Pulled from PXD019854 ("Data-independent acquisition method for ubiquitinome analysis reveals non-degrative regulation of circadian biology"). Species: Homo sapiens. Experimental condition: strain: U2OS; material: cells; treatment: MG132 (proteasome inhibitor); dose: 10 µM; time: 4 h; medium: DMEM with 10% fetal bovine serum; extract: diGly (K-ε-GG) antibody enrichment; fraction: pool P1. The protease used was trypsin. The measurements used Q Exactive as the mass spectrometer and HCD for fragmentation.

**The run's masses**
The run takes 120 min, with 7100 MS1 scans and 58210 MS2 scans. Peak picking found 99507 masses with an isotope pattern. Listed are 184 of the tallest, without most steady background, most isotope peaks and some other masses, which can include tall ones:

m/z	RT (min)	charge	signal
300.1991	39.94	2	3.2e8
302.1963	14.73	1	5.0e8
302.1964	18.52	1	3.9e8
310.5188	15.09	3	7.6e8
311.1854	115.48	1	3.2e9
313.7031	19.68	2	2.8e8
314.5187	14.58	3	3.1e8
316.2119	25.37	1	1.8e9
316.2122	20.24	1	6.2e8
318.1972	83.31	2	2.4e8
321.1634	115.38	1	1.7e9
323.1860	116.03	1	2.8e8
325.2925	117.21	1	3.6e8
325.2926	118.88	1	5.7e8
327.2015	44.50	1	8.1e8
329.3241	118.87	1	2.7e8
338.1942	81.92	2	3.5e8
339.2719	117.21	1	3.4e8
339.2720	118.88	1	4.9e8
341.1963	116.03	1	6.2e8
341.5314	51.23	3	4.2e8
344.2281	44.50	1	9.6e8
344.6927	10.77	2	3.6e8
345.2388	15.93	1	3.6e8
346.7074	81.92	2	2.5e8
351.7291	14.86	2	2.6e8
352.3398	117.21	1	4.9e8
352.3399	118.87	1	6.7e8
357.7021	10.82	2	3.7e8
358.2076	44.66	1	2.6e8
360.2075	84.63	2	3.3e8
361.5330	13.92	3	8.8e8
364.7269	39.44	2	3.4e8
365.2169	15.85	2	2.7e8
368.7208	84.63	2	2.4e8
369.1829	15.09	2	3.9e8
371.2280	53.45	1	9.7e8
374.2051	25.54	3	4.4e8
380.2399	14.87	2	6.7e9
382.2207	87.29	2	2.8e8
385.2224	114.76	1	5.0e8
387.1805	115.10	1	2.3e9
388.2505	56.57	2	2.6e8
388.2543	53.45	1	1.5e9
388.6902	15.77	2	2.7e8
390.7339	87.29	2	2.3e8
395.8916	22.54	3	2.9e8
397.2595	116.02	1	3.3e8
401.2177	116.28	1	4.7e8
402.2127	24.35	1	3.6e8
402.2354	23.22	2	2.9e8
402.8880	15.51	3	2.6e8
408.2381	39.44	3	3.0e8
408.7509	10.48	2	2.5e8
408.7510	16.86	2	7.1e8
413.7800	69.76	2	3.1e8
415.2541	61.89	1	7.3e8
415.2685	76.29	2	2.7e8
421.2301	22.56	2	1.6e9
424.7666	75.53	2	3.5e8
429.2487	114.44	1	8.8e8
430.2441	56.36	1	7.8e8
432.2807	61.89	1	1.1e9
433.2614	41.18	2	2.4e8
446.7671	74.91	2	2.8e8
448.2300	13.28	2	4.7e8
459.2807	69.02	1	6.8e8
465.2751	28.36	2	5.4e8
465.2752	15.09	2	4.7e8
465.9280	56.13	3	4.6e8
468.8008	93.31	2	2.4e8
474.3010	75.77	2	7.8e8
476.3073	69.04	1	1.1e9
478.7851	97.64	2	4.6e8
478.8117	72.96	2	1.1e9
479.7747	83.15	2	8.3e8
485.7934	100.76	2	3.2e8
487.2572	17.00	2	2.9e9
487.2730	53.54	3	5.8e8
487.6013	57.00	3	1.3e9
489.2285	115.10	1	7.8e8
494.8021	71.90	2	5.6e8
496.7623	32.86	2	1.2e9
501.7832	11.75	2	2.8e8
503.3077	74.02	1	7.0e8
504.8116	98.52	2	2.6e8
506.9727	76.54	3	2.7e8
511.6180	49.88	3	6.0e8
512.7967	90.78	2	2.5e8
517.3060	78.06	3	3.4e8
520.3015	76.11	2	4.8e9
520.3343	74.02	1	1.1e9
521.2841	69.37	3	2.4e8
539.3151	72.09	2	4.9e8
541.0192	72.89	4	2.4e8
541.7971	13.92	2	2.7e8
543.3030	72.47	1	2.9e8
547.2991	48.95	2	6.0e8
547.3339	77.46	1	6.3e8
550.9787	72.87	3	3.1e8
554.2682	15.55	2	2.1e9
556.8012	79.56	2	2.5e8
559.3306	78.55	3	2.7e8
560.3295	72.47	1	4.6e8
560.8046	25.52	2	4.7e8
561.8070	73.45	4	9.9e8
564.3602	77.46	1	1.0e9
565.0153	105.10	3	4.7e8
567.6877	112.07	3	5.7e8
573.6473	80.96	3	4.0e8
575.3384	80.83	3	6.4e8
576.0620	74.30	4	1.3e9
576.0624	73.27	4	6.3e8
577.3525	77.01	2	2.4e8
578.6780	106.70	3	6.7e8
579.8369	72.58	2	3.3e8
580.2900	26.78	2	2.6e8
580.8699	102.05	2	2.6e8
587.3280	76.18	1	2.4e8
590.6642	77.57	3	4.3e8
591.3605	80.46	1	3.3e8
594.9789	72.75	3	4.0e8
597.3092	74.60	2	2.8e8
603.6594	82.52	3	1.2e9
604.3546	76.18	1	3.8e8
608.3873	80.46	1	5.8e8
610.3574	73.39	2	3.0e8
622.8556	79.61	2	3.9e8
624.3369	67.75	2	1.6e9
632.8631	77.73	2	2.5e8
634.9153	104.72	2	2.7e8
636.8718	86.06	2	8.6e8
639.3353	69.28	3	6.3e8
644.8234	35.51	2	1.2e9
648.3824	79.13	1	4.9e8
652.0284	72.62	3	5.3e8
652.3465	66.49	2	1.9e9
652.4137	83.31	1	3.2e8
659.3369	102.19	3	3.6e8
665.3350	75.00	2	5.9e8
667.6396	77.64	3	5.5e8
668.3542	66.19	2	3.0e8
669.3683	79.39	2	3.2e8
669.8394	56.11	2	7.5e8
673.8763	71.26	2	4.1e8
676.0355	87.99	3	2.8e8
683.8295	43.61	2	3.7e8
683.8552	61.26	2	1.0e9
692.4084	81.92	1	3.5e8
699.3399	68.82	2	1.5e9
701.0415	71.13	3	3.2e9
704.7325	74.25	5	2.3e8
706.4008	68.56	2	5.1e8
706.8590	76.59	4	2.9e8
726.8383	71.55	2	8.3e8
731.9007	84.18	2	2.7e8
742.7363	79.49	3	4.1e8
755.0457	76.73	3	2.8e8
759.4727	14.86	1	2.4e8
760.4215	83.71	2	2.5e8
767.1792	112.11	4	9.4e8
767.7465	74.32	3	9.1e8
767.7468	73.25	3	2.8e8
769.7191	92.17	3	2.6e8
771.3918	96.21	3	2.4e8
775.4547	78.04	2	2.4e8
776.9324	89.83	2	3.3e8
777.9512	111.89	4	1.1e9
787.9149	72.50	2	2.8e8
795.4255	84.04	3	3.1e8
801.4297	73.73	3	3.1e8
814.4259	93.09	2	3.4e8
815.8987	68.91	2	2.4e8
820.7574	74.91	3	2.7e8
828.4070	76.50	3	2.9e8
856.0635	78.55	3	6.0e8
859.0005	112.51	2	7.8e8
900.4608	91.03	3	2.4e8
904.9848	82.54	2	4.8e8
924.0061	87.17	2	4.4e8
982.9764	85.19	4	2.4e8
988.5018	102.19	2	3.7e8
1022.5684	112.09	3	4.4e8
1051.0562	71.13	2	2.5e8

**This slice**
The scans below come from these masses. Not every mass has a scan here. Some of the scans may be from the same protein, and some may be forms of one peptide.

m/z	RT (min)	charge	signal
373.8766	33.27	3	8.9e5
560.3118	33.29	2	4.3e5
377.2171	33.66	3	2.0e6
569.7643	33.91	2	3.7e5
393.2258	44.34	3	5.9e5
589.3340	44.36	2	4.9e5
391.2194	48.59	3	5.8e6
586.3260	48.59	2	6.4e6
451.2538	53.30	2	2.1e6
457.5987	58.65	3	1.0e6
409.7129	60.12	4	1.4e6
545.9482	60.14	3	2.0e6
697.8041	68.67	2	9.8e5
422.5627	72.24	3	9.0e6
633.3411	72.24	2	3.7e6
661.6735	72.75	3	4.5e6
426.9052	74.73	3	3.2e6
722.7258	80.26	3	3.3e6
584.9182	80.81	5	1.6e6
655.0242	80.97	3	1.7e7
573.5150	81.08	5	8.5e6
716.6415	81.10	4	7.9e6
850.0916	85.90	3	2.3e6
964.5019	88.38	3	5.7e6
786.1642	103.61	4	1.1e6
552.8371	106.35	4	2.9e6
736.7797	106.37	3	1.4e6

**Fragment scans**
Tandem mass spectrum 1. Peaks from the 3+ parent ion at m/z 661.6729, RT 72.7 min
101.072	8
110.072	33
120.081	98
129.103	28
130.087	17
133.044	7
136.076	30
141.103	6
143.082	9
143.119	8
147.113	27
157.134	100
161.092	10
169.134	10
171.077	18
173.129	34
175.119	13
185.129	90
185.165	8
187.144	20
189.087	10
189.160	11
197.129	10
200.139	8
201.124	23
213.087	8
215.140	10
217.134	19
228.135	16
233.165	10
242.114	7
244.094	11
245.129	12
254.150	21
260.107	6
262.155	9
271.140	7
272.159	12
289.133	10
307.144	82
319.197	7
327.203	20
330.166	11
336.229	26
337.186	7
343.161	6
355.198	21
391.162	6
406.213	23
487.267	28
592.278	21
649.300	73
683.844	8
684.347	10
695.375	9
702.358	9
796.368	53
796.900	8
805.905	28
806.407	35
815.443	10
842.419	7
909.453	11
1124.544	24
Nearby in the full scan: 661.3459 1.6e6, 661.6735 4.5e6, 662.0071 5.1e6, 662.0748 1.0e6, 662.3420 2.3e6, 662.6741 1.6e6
Matches:
1. LASTPFK(gg)GGTLFGGEVC(cam)K: 99%
What each peak is:
* 120.081 = F immonium
* 129.103 = y1-H2O
* 130.087 = y1-NH3
* 133.044 = C(cam) immonium
* 147.113 = y1
* 157.134 = a2
* 161.092 = int. ST-CO
* 171.077 = int. ST-H2O
* 185.129 = b2
* 187.144 = int. TL-CO
* 189.087 = int. ST
* 197.129 = int. TL-H2O
* 215.140 = int. TL
* 217.134 = int. PF-CO
* 244.094 = int. GGE
* 245.129 = int. PF
* 254.150 = b3-H2O
* 260.107 = int. VC(cam)
* 272.159 = b3
* 289.133 = y2-H2O
* 307.144 = y2
* 343.161 = int. GGEV
* 355.198 = b4-H2O
* 391.162 = int. FGGE
* 406.213 = y3
* 487.267 = int. PFK(gg)
* 592.278 = y5
* 649.300 = y6
* 683.844 = y12^2
* 684.347 = y12^2 13C
* 702.358 = int. PFK(gg)GGT
* 796.368 = y7
* 796.900 = y14-H2O^2
* 805.905 = y14^2
* 806.407 = y14^2 13C
* 909.453 = y8
* 1124.544 = y11

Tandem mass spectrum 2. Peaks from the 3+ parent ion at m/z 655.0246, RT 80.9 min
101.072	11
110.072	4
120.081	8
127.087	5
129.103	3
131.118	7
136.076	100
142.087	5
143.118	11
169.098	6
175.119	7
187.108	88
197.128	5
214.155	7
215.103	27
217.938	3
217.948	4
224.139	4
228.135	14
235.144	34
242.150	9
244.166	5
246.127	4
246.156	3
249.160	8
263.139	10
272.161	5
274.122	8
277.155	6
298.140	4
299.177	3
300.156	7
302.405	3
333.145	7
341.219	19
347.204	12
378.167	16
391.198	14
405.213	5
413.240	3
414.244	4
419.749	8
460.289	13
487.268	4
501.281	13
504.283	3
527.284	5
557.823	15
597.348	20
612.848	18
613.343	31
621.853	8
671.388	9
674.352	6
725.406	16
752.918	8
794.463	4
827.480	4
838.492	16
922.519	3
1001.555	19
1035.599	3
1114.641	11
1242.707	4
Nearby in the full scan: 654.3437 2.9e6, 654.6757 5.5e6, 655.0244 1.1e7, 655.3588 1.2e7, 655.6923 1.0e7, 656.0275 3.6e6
Matches:
1. K(gg)DVYVQLYLQHLTAR as its M+2 isotope: 90%
What each peak is:
* 101.072 = Q immonium
* 110.072 = H immonium
* 136.076 = Y immonium
* 175.119 = y1
* 187.108 = int. DV-CO
* 214.155 = int. QL-CO
* 215.103 = int. DV
* 228.135 = int. VQ
* 235.144 = int. VY-CO
* 242.150 = int. QL
* 246.156 = y2
* 249.160 = int. LY-CO
* 263.139 = int. VY
* 277.155 = int. LY
* 299.177 = y5^2
* 341.219 = int. VQL
* 347.204 = y3
* 378.167 = int. DVY
* 391.198 = int. YVQ
* 405.213 = int. QLY
* 419.749 = y7^2
* 460.289 = y4
* 501.281 = y8^2
* 504.283 = int. YVQL
* 557.823 = y9^2
* 597.348 = y5
* 612.848 = y10-H2O^2
* 613.343 = y10-NH3^2
* 621.853 = y10^2
* 671.388 = y11^2
* 674.352 = b10-NH3^2
* 725.406 = y6
* 752.918 = y12^2
* 838.492 = y7
* 1001.555 = y8
* 1114.641 = y9
* 1242.707 = y10

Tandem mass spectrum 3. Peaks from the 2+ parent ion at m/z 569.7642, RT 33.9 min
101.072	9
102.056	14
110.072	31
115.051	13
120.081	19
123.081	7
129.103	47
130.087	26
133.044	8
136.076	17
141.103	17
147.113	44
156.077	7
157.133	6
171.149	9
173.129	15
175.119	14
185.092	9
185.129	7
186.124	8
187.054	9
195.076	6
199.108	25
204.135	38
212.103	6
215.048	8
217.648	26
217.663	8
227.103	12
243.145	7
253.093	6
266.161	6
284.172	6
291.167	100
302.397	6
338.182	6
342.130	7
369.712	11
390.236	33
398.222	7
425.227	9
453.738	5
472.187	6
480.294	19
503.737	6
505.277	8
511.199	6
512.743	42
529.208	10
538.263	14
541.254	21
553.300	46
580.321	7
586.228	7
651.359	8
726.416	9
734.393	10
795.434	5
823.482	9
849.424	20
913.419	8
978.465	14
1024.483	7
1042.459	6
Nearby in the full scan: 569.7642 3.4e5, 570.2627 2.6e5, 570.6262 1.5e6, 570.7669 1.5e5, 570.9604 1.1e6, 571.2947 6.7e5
Matches: no peptide assigned

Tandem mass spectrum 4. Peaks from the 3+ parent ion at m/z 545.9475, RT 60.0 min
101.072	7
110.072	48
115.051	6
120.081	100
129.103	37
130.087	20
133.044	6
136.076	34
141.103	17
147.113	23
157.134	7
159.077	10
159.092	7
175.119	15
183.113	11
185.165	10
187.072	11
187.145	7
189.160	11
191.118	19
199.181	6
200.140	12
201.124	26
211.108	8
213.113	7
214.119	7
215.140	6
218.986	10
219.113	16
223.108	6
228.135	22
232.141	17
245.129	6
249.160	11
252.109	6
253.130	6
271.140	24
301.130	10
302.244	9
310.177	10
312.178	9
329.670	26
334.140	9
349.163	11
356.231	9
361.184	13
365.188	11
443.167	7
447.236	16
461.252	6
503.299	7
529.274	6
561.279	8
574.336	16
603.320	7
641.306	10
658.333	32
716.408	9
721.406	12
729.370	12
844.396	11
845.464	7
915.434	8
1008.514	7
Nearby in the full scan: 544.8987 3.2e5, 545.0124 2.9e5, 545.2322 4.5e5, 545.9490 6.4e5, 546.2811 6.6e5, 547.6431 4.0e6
Matches:
1. LK(gg)FAFADAPNHYK: 99%
What each peak is:
* 110.072 = H immonium
* 120.081 = F immonium
* 129.103 = y1-H2O
* 130.087 = y1-NH3
* 136.076 = Y immonium
* 147.113 = y1
* 159.077 = int. AD-CO
* 187.072 = int. AD
* 191.118 = int. FA-CO
* 219.113 = int. FA
* 252.109 = int. NH
* 301.130 = int. HY
* 310.177 = y2
* 329.670 = y5^2
* 334.140 = int. FAD
* 349.163 = int. PNH
* 356.231 = b2
* 365.188 = y6^2
* 447.236 = y3
* 461.252 = int. K(gg)FA
* 503.299 = b3
* 529.274 = b9-H2O^2
* 561.279 = y4
* 574.336 = b4
* 641.306 = y5-NH3
* 658.333 = y5
* 721.406 = b5
* 729.370 = y6
* 844.396 = y7
* 915.434 = y8

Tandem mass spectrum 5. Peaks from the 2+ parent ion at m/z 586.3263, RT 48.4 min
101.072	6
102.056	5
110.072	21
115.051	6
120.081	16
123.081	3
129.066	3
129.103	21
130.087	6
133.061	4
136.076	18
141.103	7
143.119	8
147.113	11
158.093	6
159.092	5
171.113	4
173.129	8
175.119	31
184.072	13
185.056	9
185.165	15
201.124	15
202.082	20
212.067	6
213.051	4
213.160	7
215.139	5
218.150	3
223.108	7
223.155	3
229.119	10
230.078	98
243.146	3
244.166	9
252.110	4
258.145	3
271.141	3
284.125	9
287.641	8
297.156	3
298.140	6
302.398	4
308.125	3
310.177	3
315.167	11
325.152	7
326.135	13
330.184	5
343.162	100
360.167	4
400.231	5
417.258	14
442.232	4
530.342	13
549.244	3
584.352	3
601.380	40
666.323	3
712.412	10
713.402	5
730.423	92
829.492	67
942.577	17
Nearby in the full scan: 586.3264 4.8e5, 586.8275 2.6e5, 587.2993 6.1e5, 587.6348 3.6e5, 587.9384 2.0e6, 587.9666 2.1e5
Matches:
1. NDLVEALK(gg)R: 99%
What each peak is:
* 102.056 = E immonium
* 158.093 = y1-NH3
* 175.119 = y1
* 185.165 = int. LV-CO
* 201.124 = int. DL-CO
* 202.082 = a2
* 212.067 = b2-H2O
* 213.051 = b2-NH3
* 213.160 = int. LV
* 229.119 = int. DL
* 230.078 = b2
* 315.167 = a3
* 325.152 = b3-H2O
* 326.135 = b3-NH3
* 343.162 = b3
* 400.231 = y2-NH3
* 417.258 = y2
* 442.232 = b4
* 530.342 = y3
* 584.352 = y4-NH3
* 601.380 = y4
* 712.412 = y5-H2O
* 713.402 = y5-NH3
* 730.423 = y5
* 829.492 = y6
* 942.577 = y7

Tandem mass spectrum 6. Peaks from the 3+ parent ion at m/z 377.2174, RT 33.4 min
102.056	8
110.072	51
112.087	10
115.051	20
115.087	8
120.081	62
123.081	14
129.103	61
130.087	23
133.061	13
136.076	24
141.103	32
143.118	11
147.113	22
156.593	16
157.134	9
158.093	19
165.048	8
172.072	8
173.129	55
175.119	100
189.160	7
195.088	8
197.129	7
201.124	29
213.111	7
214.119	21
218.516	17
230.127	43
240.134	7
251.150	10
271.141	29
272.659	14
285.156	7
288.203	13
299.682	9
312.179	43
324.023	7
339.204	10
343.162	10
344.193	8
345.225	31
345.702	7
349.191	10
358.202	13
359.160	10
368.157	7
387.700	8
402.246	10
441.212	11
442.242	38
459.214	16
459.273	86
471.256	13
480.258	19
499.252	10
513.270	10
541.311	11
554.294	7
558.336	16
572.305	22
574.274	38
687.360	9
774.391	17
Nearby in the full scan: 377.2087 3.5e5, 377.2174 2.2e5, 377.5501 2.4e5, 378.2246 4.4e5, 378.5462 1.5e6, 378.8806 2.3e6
Matches:
1. TK(gg)DIVNGLR: 99%
What each peak is:
* 112.087 = R-NH3 immonium
* 158.093 = y1-NH3
* 175.119 = y1
* 271.141 = int. VNG
* 285.156 = int. NGL
* 288.203 = y2
* 344.193 = b2
* 345.225 = y3
* 441.212 = b3-H2O
* 442.242 = y4-NH3
* 459.273 = y4
* 471.256 = int. K(gg)DI
* 541.311 = y5-NH3
* 554.294 = b4-H2O
* 558.336 = y5
* 572.305 = b4

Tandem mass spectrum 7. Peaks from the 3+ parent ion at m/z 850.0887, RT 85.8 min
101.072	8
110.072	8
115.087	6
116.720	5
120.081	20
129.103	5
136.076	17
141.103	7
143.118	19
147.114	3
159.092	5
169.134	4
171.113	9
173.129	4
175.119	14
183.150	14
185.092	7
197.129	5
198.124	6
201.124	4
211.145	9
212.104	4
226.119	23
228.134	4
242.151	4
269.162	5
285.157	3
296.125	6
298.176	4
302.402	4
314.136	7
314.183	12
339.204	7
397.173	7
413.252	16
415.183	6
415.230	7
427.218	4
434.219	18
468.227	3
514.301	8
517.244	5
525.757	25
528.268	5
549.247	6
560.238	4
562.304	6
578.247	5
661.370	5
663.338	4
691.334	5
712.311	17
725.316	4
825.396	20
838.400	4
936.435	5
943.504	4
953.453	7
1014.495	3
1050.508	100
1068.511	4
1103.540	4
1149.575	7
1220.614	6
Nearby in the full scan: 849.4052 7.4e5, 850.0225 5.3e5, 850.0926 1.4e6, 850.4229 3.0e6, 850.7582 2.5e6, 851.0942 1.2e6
Matches:
1. LPSETYFFTK(gg)AVPQLYDC(cam)VR: 99%
What each peak is:
* 101.072 = Q immonium
* 120.081 = F immonium
* 136.076 = Y immonium
* 143.118 = int. AV-CO
* 169.134 = int. VP-CO
* 171.113 = int. AV
* 175.119 = y1
* 183.150 = a2
* 185.092 = int. PS
* 197.129 = int. VP
* 198.124 = int. PQ-CO
* 211.145 = b2
* 226.119 = int. PQ
* 242.151 = int. QL
* 296.125 = int. PSE-H2O
* 298.176 = b3
* 314.136 = int. PSE
* 314.183 = int. K(gg)A
* 339.204 = int. PQL
* 413.252 = int. K(gg)AV
* 415.183 = int. PSET
* 415.230 = int. TK(gg)A
* 427.218 = b4
* 434.219 = y3
* 468.227 = y7-H2O^2
* 514.301 = int. TK(gg)AV
* 517.244 = y8-NH3^2
* 525.757 = y8^2
* 528.268 = b5
* 549.247 = y4
* 578.247 = int. PSETY
* 663.338 = a6
* 691.334 = b6
* 712.311 = y5
* 725.316 = int. PSETYF
* 825.396 = y6
* 838.400 = b7
* 936.435 = y7-NH3
* 953.453 = y7
* 1050.508 = y8
* 1068.511 = b9-H2O
* 1149.575 = y9
* 1220.614 = y10

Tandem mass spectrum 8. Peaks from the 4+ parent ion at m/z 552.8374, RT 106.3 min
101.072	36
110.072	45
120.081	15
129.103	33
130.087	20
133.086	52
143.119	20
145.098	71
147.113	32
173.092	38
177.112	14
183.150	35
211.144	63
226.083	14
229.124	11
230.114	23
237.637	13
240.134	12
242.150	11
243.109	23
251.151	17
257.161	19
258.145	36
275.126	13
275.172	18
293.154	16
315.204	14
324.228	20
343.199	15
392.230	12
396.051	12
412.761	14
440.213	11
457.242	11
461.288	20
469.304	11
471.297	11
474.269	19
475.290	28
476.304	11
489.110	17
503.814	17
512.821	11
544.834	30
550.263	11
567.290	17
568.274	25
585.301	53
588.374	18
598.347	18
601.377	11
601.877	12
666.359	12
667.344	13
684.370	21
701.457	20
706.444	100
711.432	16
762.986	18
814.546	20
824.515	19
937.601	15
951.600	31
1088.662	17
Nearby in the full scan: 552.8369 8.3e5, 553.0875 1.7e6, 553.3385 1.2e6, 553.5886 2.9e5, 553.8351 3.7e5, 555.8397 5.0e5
Matches:
1. TAGLNQVLPLIHHLLLSLQK: 99%
What each peak is:
* 101.072 = Q immonium
* 110.072 = H immonium
* 129.103 = y1-H2O
* 130.087 = y1-NH3
* 145.098 = a2
* 147.113 = y1
* 173.092 = b2
* 183.150 = int. LP-CO
* 211.144 = int. LP
* 230.114 = b3
* 242.150 = int. LQ
* 243.109 = int. NQ
* 251.151 = int. IH
* 257.161 = y2-H2O
* 258.145 = y2-NH3
* 275.126 = int. HH
* 275.172 = y2
* 315.204 = a4
* 324.228 = int. LPL
* 343.199 = b4
* 440.213 = b5-NH3
* 457.242 = b5
* 461.288 = int. PLIH
* 471.297 = y12^3
* 475.290 = y4
* 476.304 = y8^2
* 544.834 = y9^2
* 567.290 = b6-H2O
* 568.274 = b6-NH3
* 585.301 = b6
* 588.374 = y5
* 598.347 = int. PLIHH
* 601.377 = y10^2
* 601.877 = y10^2 13C
* 666.359 = b7-H2O
* 667.344 = b7-NH3
* 684.370 = b7
* 701.457 = y6
* 706.444 = y12^2
* 711.432 = int. PLIHHL
* 762.986 = y13^2
* 814.546 = y7
* 951.600 = y8
* 1088.662 = y9

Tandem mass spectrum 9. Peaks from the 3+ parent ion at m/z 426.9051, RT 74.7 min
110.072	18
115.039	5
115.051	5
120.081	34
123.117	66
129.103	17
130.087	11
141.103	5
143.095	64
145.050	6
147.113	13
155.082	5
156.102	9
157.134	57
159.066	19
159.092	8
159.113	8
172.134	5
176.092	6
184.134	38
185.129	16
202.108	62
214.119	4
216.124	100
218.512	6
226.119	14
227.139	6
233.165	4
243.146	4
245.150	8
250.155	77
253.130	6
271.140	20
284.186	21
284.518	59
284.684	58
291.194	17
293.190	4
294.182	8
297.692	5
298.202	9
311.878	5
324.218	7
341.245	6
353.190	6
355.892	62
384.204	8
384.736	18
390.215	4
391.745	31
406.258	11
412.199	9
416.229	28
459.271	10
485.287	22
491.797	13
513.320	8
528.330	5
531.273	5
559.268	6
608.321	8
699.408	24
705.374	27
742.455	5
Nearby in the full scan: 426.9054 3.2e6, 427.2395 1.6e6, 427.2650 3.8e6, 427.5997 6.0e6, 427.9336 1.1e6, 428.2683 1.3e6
Matches:
1. ALFK(gg)PGAWFK: 99%
What each peak is:
* 120.081 = F immonium
* 129.103 = y1-H2O
* 130.087 = y1-NH3
* 147.113 = y1
* 157.134 = a2
* 159.092 = W immonium
* 185.129 = b2
* 294.182 = y2
* 353.190 = y6^2
* 608.321 = y5
* 705.374 = y6

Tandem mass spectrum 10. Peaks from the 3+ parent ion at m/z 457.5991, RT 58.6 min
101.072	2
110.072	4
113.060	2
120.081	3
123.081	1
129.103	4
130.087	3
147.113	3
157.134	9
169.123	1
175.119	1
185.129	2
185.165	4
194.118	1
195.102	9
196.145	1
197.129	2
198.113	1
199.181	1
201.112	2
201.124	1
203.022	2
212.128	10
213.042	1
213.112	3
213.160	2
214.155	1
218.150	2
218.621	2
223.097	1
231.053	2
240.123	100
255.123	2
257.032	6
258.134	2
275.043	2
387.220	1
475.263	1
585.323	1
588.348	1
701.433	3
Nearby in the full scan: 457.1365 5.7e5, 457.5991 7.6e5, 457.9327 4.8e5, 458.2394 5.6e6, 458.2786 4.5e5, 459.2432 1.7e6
Matches:
1. ALQIATHTAFVAK: 70%
2. other: 30%
What each peak is:
* 101.072 = Q immonium
* 110.072 = H immonium
* 120.081 = F immonium
* 129.103 = y1-H2O
* 130.087 = y1-NH3
* 147.113 = y1
* 157.134 = a2
* 185.129 = b2
* 201.124 = y2-NH3
* 218.150 = y2
* 387.220 = y7^2
* 585.323 = y11-NH3^2

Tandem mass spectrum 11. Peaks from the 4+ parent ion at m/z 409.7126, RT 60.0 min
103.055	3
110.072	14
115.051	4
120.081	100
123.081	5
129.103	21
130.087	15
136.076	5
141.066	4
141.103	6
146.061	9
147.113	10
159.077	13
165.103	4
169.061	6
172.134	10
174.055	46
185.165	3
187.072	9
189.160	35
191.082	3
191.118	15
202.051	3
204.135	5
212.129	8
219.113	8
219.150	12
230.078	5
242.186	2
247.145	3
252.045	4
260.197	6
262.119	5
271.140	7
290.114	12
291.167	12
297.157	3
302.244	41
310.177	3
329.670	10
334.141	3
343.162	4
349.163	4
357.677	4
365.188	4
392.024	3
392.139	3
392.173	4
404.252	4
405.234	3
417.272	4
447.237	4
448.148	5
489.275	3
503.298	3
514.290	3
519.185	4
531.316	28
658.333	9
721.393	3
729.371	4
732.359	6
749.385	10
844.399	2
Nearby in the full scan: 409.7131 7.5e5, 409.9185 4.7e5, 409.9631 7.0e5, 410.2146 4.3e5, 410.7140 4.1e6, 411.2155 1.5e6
The same neutral mass as scan 4, at another charge and at about the same time. Shared peaks include that scan's y1, y2, y3, y5, y5^2, y6, y6^2 and y7.
Matches:
1. LK(gg)FAFADAPNHYK: 99%
What each peak is:
* 110.072 = H immonium
* 120.081 = F immonium
* 129.103 = y1-H2O
* 130.087 = y1-NH3
* 136.076 = Y immonium
* 147.113 = y1
* 310.177 = y2
* 329.670 = y5^2
* 334.141 = int. FAD
* 349.163 = int. PNH
* 365.188 = y6^2
* 447.237 = y3
* 503.298 = b3
* 658.333 = y5
* 729.371 = y6
* 844.399 = y7

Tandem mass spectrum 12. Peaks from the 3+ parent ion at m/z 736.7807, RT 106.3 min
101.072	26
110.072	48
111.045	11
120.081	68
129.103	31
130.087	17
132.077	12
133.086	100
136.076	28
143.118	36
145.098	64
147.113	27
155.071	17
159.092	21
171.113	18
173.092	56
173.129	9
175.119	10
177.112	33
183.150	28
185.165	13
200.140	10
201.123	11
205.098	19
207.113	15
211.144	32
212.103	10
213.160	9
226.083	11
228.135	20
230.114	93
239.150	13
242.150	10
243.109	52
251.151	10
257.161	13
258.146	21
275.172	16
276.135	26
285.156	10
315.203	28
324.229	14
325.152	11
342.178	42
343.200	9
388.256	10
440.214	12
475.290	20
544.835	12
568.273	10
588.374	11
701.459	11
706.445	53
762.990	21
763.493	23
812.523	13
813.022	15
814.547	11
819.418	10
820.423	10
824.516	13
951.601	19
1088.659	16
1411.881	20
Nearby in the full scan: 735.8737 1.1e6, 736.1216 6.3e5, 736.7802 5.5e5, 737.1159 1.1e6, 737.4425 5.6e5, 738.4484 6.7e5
Same neutral mass as scan 8, at another charge and at about the same time. Recurring here: that scan's y5, y6, y7, y8, y9, y9^2, y12^2 and y13^2.
Matches:
1. TAGLNQVLPLIHHLLLSLQK: 99%
What each peak is:
* 101.072 = Q immonium
* 110.072 = H immonium
* 129.103 = y1-H2O
* 130.087 = y1-NH3
* 143.118 = int. GL-CO
* 145.098 = a2
* 147.113 = y1
* 171.113 = int. GL
* 173.092 = b2
* 173.129 = int. LS-CO
* 183.150 = int. LP-CO
* 185.165 = int. VL-CO
* 200.140 = int. LN-CO
* 201.123 = int. LS
* 211.144 = int. LP
* 212.103 = b3-H2O
* 213.160 = int. VL
* 228.135 = int. LN
* 230.114 = b3
* 242.150 = int. LQ
* 243.109 = int. NQ
* 251.151 = int. IH
* 257.161 = y2-H2O
* 258.146 = y2-NH3
* 275.172 = y2
* 285.156 = int. GLN
* 315.203 = a4
* 324.229 = int. LPL
* 342.178 = int. NQV
* 343.200 = b4
* 388.256 = y3
* 440.214 = b5-NH3
* 475.290 = y4
* 544.835 = y9^2
* 568.273 = b6-NH3
* 588.374 = y5
* 701.459 = y6
* 706.445 = y12^2
* 762.990 = y13^2
* 763.493 = y13^2 13C
* 812.523 = y14^2
* 813.022 = y14^2 13C
* 814.547 = y7
* 951.601 = y8
* 1088.659 = y9
* 1411.881 = y12

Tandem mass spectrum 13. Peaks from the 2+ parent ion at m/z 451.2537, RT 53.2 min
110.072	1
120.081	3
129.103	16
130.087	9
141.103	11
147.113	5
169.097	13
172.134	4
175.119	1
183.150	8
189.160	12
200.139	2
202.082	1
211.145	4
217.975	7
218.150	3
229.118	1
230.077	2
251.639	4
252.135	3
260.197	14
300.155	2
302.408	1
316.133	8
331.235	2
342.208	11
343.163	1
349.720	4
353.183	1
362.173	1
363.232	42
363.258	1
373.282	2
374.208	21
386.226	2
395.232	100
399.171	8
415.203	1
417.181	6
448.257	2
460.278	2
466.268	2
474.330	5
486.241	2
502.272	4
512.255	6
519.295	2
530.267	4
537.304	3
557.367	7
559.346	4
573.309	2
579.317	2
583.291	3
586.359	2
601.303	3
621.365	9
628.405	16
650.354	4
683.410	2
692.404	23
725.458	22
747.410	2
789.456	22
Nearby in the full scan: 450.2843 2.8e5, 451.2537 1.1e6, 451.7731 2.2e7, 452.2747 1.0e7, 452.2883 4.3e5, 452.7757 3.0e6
Relative to scan 5, this peptide measures about 270.15 Da lighter. Shared peaks include that scan's b2 and b3. Shifted by that mass: that scan's y2 to 147.113 (y1 here), y3 to 260.197 (y2 here), y4 to 331.235 (y3 here), y5 to 460.278 (y4 here), y6 to 559.346 (y5 here).
Matches:
1. NDLVEALK: 90%
What each peak is:
* 129.103 = y1-H2O
* 130.087 = y1-NH3
* 147.113 = y1
* 202.082 = a2
* 230.077 = b2
* 260.197 = y2
* 331.235 = y3
* 343.163 = b3
* 460.278 = y4
* 559.346 = y5

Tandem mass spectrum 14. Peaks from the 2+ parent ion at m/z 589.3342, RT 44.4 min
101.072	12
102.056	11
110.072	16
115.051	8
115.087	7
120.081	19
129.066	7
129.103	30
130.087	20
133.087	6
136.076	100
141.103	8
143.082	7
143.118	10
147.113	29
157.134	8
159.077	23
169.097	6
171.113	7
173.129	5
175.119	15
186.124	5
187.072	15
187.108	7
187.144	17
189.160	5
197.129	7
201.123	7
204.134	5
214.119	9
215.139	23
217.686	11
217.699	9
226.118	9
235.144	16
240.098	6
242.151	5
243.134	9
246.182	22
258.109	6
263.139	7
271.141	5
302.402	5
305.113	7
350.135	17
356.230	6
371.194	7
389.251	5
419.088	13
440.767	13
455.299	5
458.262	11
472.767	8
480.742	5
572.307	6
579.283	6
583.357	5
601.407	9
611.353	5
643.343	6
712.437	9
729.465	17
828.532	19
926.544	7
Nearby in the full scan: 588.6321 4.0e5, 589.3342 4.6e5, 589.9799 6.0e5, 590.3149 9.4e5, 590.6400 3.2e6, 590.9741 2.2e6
Matches:
1. DAYVQK(gg)LVK: 99%
What each peak is:
* 101.072 = Q immonium
* 129.103 = y1-H2O
* 130.087 = y1-NH3
* 136.076 = Y immonium
* 147.113 = y1
* 159.077 = a2
* 187.072 = b2
* 246.182 = y2
* 350.135 = b3
* 455.299 = int. K(gg)LV
* 583.357 = int. VQK(gg)L
* 601.407 = y4
* 712.437 = y5-NH3
* 729.465 = y5
* 828.532 = y6

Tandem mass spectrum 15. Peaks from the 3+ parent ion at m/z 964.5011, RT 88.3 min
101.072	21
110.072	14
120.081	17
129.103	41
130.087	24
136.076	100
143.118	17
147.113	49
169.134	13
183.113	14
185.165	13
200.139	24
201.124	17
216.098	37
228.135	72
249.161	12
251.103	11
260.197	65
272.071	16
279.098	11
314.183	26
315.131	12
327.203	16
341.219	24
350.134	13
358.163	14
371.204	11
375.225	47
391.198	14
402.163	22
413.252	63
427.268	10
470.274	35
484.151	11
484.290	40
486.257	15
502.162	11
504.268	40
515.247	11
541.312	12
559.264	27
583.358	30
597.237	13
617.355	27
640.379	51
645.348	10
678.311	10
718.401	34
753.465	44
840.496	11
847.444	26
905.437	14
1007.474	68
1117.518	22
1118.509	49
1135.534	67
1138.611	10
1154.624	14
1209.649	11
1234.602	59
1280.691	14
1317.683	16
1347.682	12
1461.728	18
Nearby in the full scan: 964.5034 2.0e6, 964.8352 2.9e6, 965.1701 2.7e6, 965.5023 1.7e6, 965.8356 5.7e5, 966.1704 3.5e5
Matches:
1. GLK(gg)AGVLSQADYLNLVQC(cam)ETLEDLK: 99%
What each peak is:
* 101.072 = Q immonium
* 129.103 = y1-H2O
* 130.087 = y1-NH3
* 136.076 = Y immonium
* 143.118 = a2
* 147.113 = y1
* 183.113 = int. LS-H2O
* 200.139 = int. LN-CO
* 201.124 = int. LS
* 216.098 = int. SQ
* 228.135 = int. LN
* 251.103 = int. DY-CO
* 260.197 = y2
* 279.098 = int. DY
* 314.183 = int. K(gg)A
* 315.131 = int. QAD
* 327.203 = int. NLV
* 341.219 = int. LNL
* 350.134 = int. ADY
* 358.163 = int. LED
* 371.204 = int. K(gg)AG
* 375.225 = y3
* 391.198 = int. YLN
* 402.163 = int. SQAD
* 413.252 = b3
* 427.268 = int. LK(gg)A
* 470.274 = int. K(gg)AGV
* 484.290 = b4
* 486.257 = y4-H2O
* 504.268 = y4
* 541.312 = b5
* 559.264 = y9-H2O^2
* 617.355 = y5
* 640.379 = b6
* 718.401 = y6
* 753.465 = b7
* 840.496 = b8
* 847.444 = y7
* 1007.474 = y8
* 1117.518 = y9-H2O
* 1118.509 = y9-NH3
* 1135.534 = y9
* 1154.624 = b11
* 1234.602 = y10
* 1317.683 = b12
* 1347.682 = y11
* 1461.728 = y12

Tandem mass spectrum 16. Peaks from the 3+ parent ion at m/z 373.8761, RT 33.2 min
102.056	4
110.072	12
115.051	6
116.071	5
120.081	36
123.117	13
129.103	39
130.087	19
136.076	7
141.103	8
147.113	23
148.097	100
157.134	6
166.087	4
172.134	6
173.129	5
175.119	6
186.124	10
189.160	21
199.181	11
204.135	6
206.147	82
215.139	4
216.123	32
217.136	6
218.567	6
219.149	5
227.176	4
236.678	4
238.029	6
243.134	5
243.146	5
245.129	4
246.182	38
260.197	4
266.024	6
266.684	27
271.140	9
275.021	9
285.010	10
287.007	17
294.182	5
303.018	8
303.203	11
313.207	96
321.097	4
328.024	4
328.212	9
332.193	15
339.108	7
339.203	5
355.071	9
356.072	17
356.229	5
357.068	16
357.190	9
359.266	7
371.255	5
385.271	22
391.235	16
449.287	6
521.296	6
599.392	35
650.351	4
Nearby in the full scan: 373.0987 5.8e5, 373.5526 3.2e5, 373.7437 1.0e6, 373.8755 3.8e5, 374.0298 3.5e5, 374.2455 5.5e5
Matches:
1. NK(gg)LASTPFK: 90%
What each peak is:
* 120.081 = F immonium
* 129.103 = y1-H2O
* 130.087 = y1-NH3
* 147.113 = y1
* 294.182 = y2
* 357.190 = b2
* 391.235 = y3
* 650.351 = y6

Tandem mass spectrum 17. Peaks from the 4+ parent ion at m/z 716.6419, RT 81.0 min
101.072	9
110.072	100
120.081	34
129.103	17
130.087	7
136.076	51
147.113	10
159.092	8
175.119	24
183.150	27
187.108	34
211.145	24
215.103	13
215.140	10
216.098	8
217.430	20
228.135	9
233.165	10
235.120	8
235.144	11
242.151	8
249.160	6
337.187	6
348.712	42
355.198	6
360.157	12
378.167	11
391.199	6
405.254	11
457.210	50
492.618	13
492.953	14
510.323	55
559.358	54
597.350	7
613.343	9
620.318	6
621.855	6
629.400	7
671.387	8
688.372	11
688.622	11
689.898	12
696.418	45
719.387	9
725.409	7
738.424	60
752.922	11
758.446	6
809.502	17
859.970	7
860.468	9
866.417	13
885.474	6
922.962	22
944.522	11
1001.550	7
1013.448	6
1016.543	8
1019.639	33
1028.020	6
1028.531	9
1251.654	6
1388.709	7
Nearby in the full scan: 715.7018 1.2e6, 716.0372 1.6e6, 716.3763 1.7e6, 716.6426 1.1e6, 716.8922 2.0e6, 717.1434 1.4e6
Matches:
1. LPGSIQHVYGAQHPPFDPLLHGTLLR: 90%
What each peak is:
* 101.072 = Q immonium
* 110.072 = H immonium
* 120.081 = F immonium
* 136.076 = Y immonium
* 175.119 = y1
* 183.150 = a2
* 211.145 = b2
* 215.140 = int. TL
* 235.120 = int. HP
* 242.151 = int. IQ
* 337.187 = b4-H2O
* 348.712 = y6^2
* 355.198 = b4
* 360.157 = int. PFD
* 391.199 = int. VYGA
* 405.254 = y7^2
* 457.210 = int. PPFD
* 492.618 = y13^3
* 492.953 = y13^3 13C
* 510.323 = y9^2
* 559.358 = y5
* 620.318 = int. PGSIQH
* 688.372 = y25^4
* 688.622 = y25^4 13C
* 689.898 = y12^2
* 696.418 = y6
* 738.424 = y13^2
* 809.502 = y7
* 922.962 = b17^2
* 1016.543 = y18^2
* 1019.639 = y9
* 1028.020 = b19^2
* 1251.654 = b12
* 1388.709 = b13

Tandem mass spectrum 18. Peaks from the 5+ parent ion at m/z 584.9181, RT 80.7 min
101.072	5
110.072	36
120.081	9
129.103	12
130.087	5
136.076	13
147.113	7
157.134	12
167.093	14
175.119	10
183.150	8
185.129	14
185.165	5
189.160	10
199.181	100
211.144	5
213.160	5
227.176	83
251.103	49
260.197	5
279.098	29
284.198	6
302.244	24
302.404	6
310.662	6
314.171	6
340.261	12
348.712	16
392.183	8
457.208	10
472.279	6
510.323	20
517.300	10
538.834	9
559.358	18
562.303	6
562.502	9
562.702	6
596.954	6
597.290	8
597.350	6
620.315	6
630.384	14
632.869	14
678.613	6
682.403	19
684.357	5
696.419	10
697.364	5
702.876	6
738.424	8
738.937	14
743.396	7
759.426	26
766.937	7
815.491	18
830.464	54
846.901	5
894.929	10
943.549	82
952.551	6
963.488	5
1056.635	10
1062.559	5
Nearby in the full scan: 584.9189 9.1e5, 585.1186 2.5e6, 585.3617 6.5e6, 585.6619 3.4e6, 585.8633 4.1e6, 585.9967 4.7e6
Matches:
1. LPGSIQHVYGAQH(cam)PPFDPLLHGTLLR: 20%
2. LPGSIQH(cam)VYGAQHPPFDPLLHGTLLR: 10%
3. other: 70%
What each peak is, assuming the first:
* 101.072 = Q immonium
* 110.072 = H immonium
* 120.081 = F immonium
* 136.076 = Y immonium
* 175.119 = y1
* 183.150 = a2
* 211.144 = b2
* 348.712 = y6^2
* 510.323 = y9^2
* 559.358 = y5
* 562.303 = b11^2
* 696.419 = y6
* 738.424 = y13^2

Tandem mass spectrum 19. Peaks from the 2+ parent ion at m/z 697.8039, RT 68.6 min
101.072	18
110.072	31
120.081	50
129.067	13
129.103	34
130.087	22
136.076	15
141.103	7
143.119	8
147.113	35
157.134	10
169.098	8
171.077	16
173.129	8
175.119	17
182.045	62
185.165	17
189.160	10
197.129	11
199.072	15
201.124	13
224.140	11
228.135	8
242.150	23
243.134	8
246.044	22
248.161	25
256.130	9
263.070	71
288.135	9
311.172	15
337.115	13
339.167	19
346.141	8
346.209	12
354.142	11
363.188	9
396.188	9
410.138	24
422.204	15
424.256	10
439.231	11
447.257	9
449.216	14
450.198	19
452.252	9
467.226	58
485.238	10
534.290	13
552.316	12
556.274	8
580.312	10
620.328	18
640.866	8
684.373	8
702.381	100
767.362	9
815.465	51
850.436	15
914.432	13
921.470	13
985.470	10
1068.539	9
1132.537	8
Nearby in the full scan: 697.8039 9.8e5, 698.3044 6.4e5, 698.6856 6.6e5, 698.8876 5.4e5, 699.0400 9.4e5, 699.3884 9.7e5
Matches:
1. DM(ox)FAFM(ox)GSLDTK: 99%
What each peak is:
* 120.081 = F immonium
* 129.103 = y1-H2O
* 130.087 = y1-NH3
* 147.113 = y1
* 199.072 = b2-CH4SO
* 248.161 = y2
* 263.070 = b2
* 346.141 = b3-CH4SO
* 363.188 = y3
* 410.138 = b3
* 620.328 = y6
* 767.362 = y7
* 850.436 = y8-CH4SO
* 914.432 = y8
* 921.470 = y9-CH4SO
* 985.470 = y9
* 1068.539 = y10-CH4SO
* 1132.537 = y10

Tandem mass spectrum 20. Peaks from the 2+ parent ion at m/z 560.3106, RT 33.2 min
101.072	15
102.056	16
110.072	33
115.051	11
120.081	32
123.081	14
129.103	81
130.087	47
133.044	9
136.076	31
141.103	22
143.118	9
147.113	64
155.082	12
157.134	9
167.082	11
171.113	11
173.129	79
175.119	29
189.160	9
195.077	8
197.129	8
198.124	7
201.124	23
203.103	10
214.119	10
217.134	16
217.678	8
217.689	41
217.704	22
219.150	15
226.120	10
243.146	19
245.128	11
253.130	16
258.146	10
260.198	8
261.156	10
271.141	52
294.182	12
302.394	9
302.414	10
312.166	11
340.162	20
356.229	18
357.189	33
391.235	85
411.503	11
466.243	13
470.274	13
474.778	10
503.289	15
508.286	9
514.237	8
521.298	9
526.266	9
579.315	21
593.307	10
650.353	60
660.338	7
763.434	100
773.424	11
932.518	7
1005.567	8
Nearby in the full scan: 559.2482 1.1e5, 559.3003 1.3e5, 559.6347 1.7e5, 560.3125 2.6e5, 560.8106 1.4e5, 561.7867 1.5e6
The same neutral mass as scan 16, at another charge and at about the same time. Shared peaks include that scan's b2, y1, y2, y3 and y6.
Matches:
1. NK(gg)LASTPFK: 99%
What each peak is:
* 120.081 = F immonium
* 129.103 = y1-H2O
* 130.087 = y1-NH3
* 147.113 = y1
* 294.182 = y2
* 340.162 = b2-NH3
* 357.189 = b2
* 391.235 = y3
* 470.274 = b3
* 503.289 = y8^2
* 579.315 = y5
* 650.353 = y6
* 763.434 = y7
* 1005.567 = y8

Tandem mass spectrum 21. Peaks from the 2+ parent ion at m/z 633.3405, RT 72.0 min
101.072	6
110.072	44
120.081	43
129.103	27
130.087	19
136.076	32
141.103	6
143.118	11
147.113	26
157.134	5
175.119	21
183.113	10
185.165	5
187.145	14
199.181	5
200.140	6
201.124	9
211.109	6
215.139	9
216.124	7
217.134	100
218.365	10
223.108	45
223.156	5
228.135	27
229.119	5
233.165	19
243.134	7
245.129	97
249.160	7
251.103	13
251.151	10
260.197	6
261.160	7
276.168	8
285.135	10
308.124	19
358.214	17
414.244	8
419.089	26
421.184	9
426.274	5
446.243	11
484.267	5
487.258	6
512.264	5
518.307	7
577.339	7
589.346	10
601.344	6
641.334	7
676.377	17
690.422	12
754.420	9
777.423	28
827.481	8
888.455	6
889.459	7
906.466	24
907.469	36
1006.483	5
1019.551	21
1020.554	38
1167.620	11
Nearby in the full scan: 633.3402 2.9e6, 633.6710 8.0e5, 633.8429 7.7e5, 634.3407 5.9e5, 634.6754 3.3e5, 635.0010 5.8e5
Matches:
1. LNFHLYM(ox)ALK: 99%
What each peak is:
* 110.072 = H immonium
* 120.081 = F immonium
* 129.103 = y1-H2O
* 130.087 = y1-NH3
* 136.076 = Y immonium
* 147.113 = y1
* 200.140 = a2
* 211.109 = b2-NH3
* 228.135 = b2
* 260.197 = y2
* 414.244 = y7-CH4SO^2
* 446.243 = y7^2
* 484.267 = a4
* 512.264 = b4
* 577.339 = y5-CH4SO
* 601.344 = precursor-CH4SO^2
* 641.334 = y5
* 690.422 = y6-CH4SO
* 754.420 = y6
* 827.481 = y7-CH4SO
* 1006.483 = b8

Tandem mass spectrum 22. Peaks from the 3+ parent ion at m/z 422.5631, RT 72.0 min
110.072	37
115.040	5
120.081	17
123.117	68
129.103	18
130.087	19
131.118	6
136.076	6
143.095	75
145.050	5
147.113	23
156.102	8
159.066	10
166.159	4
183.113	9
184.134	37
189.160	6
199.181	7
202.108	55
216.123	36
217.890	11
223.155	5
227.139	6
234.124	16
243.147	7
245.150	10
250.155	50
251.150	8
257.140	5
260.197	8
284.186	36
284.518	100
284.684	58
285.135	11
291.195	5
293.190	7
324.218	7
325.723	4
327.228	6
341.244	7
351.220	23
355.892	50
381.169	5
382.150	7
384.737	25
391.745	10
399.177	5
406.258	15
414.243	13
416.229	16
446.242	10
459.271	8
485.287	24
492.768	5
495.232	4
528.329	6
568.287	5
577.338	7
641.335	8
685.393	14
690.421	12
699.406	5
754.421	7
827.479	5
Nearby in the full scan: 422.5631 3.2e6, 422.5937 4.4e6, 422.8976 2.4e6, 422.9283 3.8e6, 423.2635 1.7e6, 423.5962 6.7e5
Same neutral mass as scan 21, in a different charge state and at about the same time. The peaks in common include scan 21's y1, y2, y5, y6 and y7^2.
Matches:
1. LNFHLYM(ox)ALK: 90%
What each peak is:
* 110.072 = H immonium
* 120.081 = F immonium
* 129.103 = y1-H2O
* 130.087 = y1-NH3
* 136.076 = Y immonium
* 147.113 = y1
* 260.197 = y2
* 414.243 = y7-CH4SO^2
* 446.242 = y7^2
* 495.232 = b4-NH3
* 568.287 = y9-NH3^2
* 577.338 = y5-CH4SO
* 641.335 = y5
* 690.421 = y6-CH4SO
* 754.421 = y6
* 827.479 = y7-CH4SO

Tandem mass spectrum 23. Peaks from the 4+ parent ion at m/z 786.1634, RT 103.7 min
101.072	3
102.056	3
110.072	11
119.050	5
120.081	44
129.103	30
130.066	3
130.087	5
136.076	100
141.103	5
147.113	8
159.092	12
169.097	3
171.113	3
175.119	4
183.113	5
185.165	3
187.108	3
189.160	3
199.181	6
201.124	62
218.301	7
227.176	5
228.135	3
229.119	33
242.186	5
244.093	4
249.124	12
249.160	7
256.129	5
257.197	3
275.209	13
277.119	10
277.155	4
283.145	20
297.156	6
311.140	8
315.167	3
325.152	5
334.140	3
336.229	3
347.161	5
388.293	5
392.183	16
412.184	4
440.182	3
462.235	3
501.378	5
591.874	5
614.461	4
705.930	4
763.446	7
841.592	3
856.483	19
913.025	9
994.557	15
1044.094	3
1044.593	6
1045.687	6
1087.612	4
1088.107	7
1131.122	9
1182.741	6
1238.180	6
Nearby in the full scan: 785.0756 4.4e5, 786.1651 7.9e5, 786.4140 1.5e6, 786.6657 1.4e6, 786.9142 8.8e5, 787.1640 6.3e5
Matches:
1. DLYFEGGVSSVYLWDLDHGFAGVILIKK: 99%
What each peak is:
* 102.056 = E immonium
* 110.072 = H immonium
* 120.081 = F immonium
* 129.103 = y1-H2O
* 130.087 = y1-NH3
* 136.076 = Y immonium
* 147.113 = y1
* 159.092 = W immonium
* 169.097 = int. VS-H2O
* 187.108 = int. VS
* 199.181 = int. IL-CO
* 201.124 = a2
* 227.176 = int. IL
* 228.135 = int. AGV
* 229.119 = b2
* 242.186 = int. IK
* 244.093 = int. EGG
* 249.124 = int. FE-CO
* 249.160 = int. LY-CO
* 257.197 = y2-H2O
* 275.209 = y2
* 277.119 = int. FE
* 277.155 = int. LY
* 283.145 = int. YF-CO
* 311.140 = int. YF
* 334.140 = int. FEG
* 388.293 = y3
* 392.183 = b3
* 440.182 = int. YFE
* 501.378 = y4
* 591.874 = y11^2
* 614.461 = y5
* 705.930 = y13^2
* 763.446 = y14^2
* 841.592 = y8
* 856.483 = y15^2
* 913.025 = y16^2
* 994.557 = y17^2
* 1044.094 = y18^2
* 1044.593 = y18^2 13C
* 1045.687 = y10
* 1087.612 = y19^2
* 1088.107 = y19^2 13C
* 1131.122 = y20^2
* 1182.741 = y11

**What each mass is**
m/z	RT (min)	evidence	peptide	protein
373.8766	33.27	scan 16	NK(gg)LASTPFK	TMPO
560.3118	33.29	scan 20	NK(gg)LASTPFK	TMPO
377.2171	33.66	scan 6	TK(gg)DIVNGLR	CAPZB
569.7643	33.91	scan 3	unknown	-
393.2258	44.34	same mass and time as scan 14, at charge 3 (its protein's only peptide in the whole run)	DAYVQK(gg)LVK	TENT5D (rests on one peptide)
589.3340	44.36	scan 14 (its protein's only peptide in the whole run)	DAYVQK(gg)LVK	TENT5D (rests on one peptide)
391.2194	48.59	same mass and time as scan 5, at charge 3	NDLVEALK(gg)R	CAPZB
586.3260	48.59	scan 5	NDLVEALK(gg)R	CAPZB
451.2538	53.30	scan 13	NDLVEALK	CAPZB
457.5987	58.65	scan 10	ALQIATHTAFVAK (uncertain)	TMPO, if the peptide is right
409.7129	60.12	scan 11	LK(gg)FAFADAPNHYK	TBC1D22A
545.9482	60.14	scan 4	LK(gg)FAFADAPNHYK	TBC1D22A
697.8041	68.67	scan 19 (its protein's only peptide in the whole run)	DM(ox)FAFM(ox)GSLDTK	BABAM1 (rests on one peptide)
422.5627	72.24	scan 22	LNFHLYM(ox)ALK	BYSL
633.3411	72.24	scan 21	LNFHLYM(ox)ALK	BYSL
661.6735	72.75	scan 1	LASTPFK(gg)GGTLFGGEVC(cam)K	TMPO
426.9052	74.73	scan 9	ALFK(gg)PGAWFK	BYSL
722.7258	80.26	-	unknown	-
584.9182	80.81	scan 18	LPGSIQHVYGAQH(cam)PPFDPLLHGTLLR (only a guess)	TBC1D22A, if the peptide is right
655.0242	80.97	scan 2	K(gg)DVYVQLYLQHLTAR as its M+2 isotope	TMPO
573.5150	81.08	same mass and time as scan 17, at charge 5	LPGSIQHVYGAQHPPFDPLLHGTLLR	TBC1D22A
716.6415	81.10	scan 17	LPGSIQHVYGAQHPPFDPLLHGTLLR	TBC1D22A
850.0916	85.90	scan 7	LPSETYFFTK(gg)AVPQLYDC(cam)VR	ZBED6
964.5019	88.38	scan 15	GLK(gg)AGVLSQADYLNLVQC(cam)ETLEDLK	ATP6V0D1
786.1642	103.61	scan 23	DLYFEGGVSSVYLWDLDHGFAGVILIKK	CAPZB
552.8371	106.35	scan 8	TAGLNQVLPLIHHLLLSLQK	ZBED6
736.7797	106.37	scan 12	TAGLNQVLPLIHHLLLSLQK	ZBED6

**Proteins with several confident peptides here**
- Scans 1, 2, 16 and 20: 3 peptides of Lamina-associated polypeptide 2, isoform alpha (TMPO, P42166). These scans cover residues 34-48 and 666-685 of its 694 residues. Scan 10 may belong here too.
- Scans 4, 11 and 17: 2 peptides of TBC1 domain family member 22A (TBC1D22A, Q8WUA7). These scans cover residues 18-43 and 504-516 of its 517 residues. Scan 18 may belong here too.
- Scans 5, 6, 13 and 23: 4 peptides of F-actin-capping protein subunit beta (CAPZB, P47756). These scans cover residues 109-136, 236-244 and 260-268 of its 272 residues.
- Scans 7, 8 and 12: 2 peptides of Zinc finger BED domain-containing protein 6 (ZBED6, P86452). These scans cover residues 446-465 and 706-725 of its 979 residues.
- Scans 9, 21 and 22: 2 peptides of Bystin (BYSL, Q13895). These scans cover residues 268-277 and 279-288 of its 437 residues.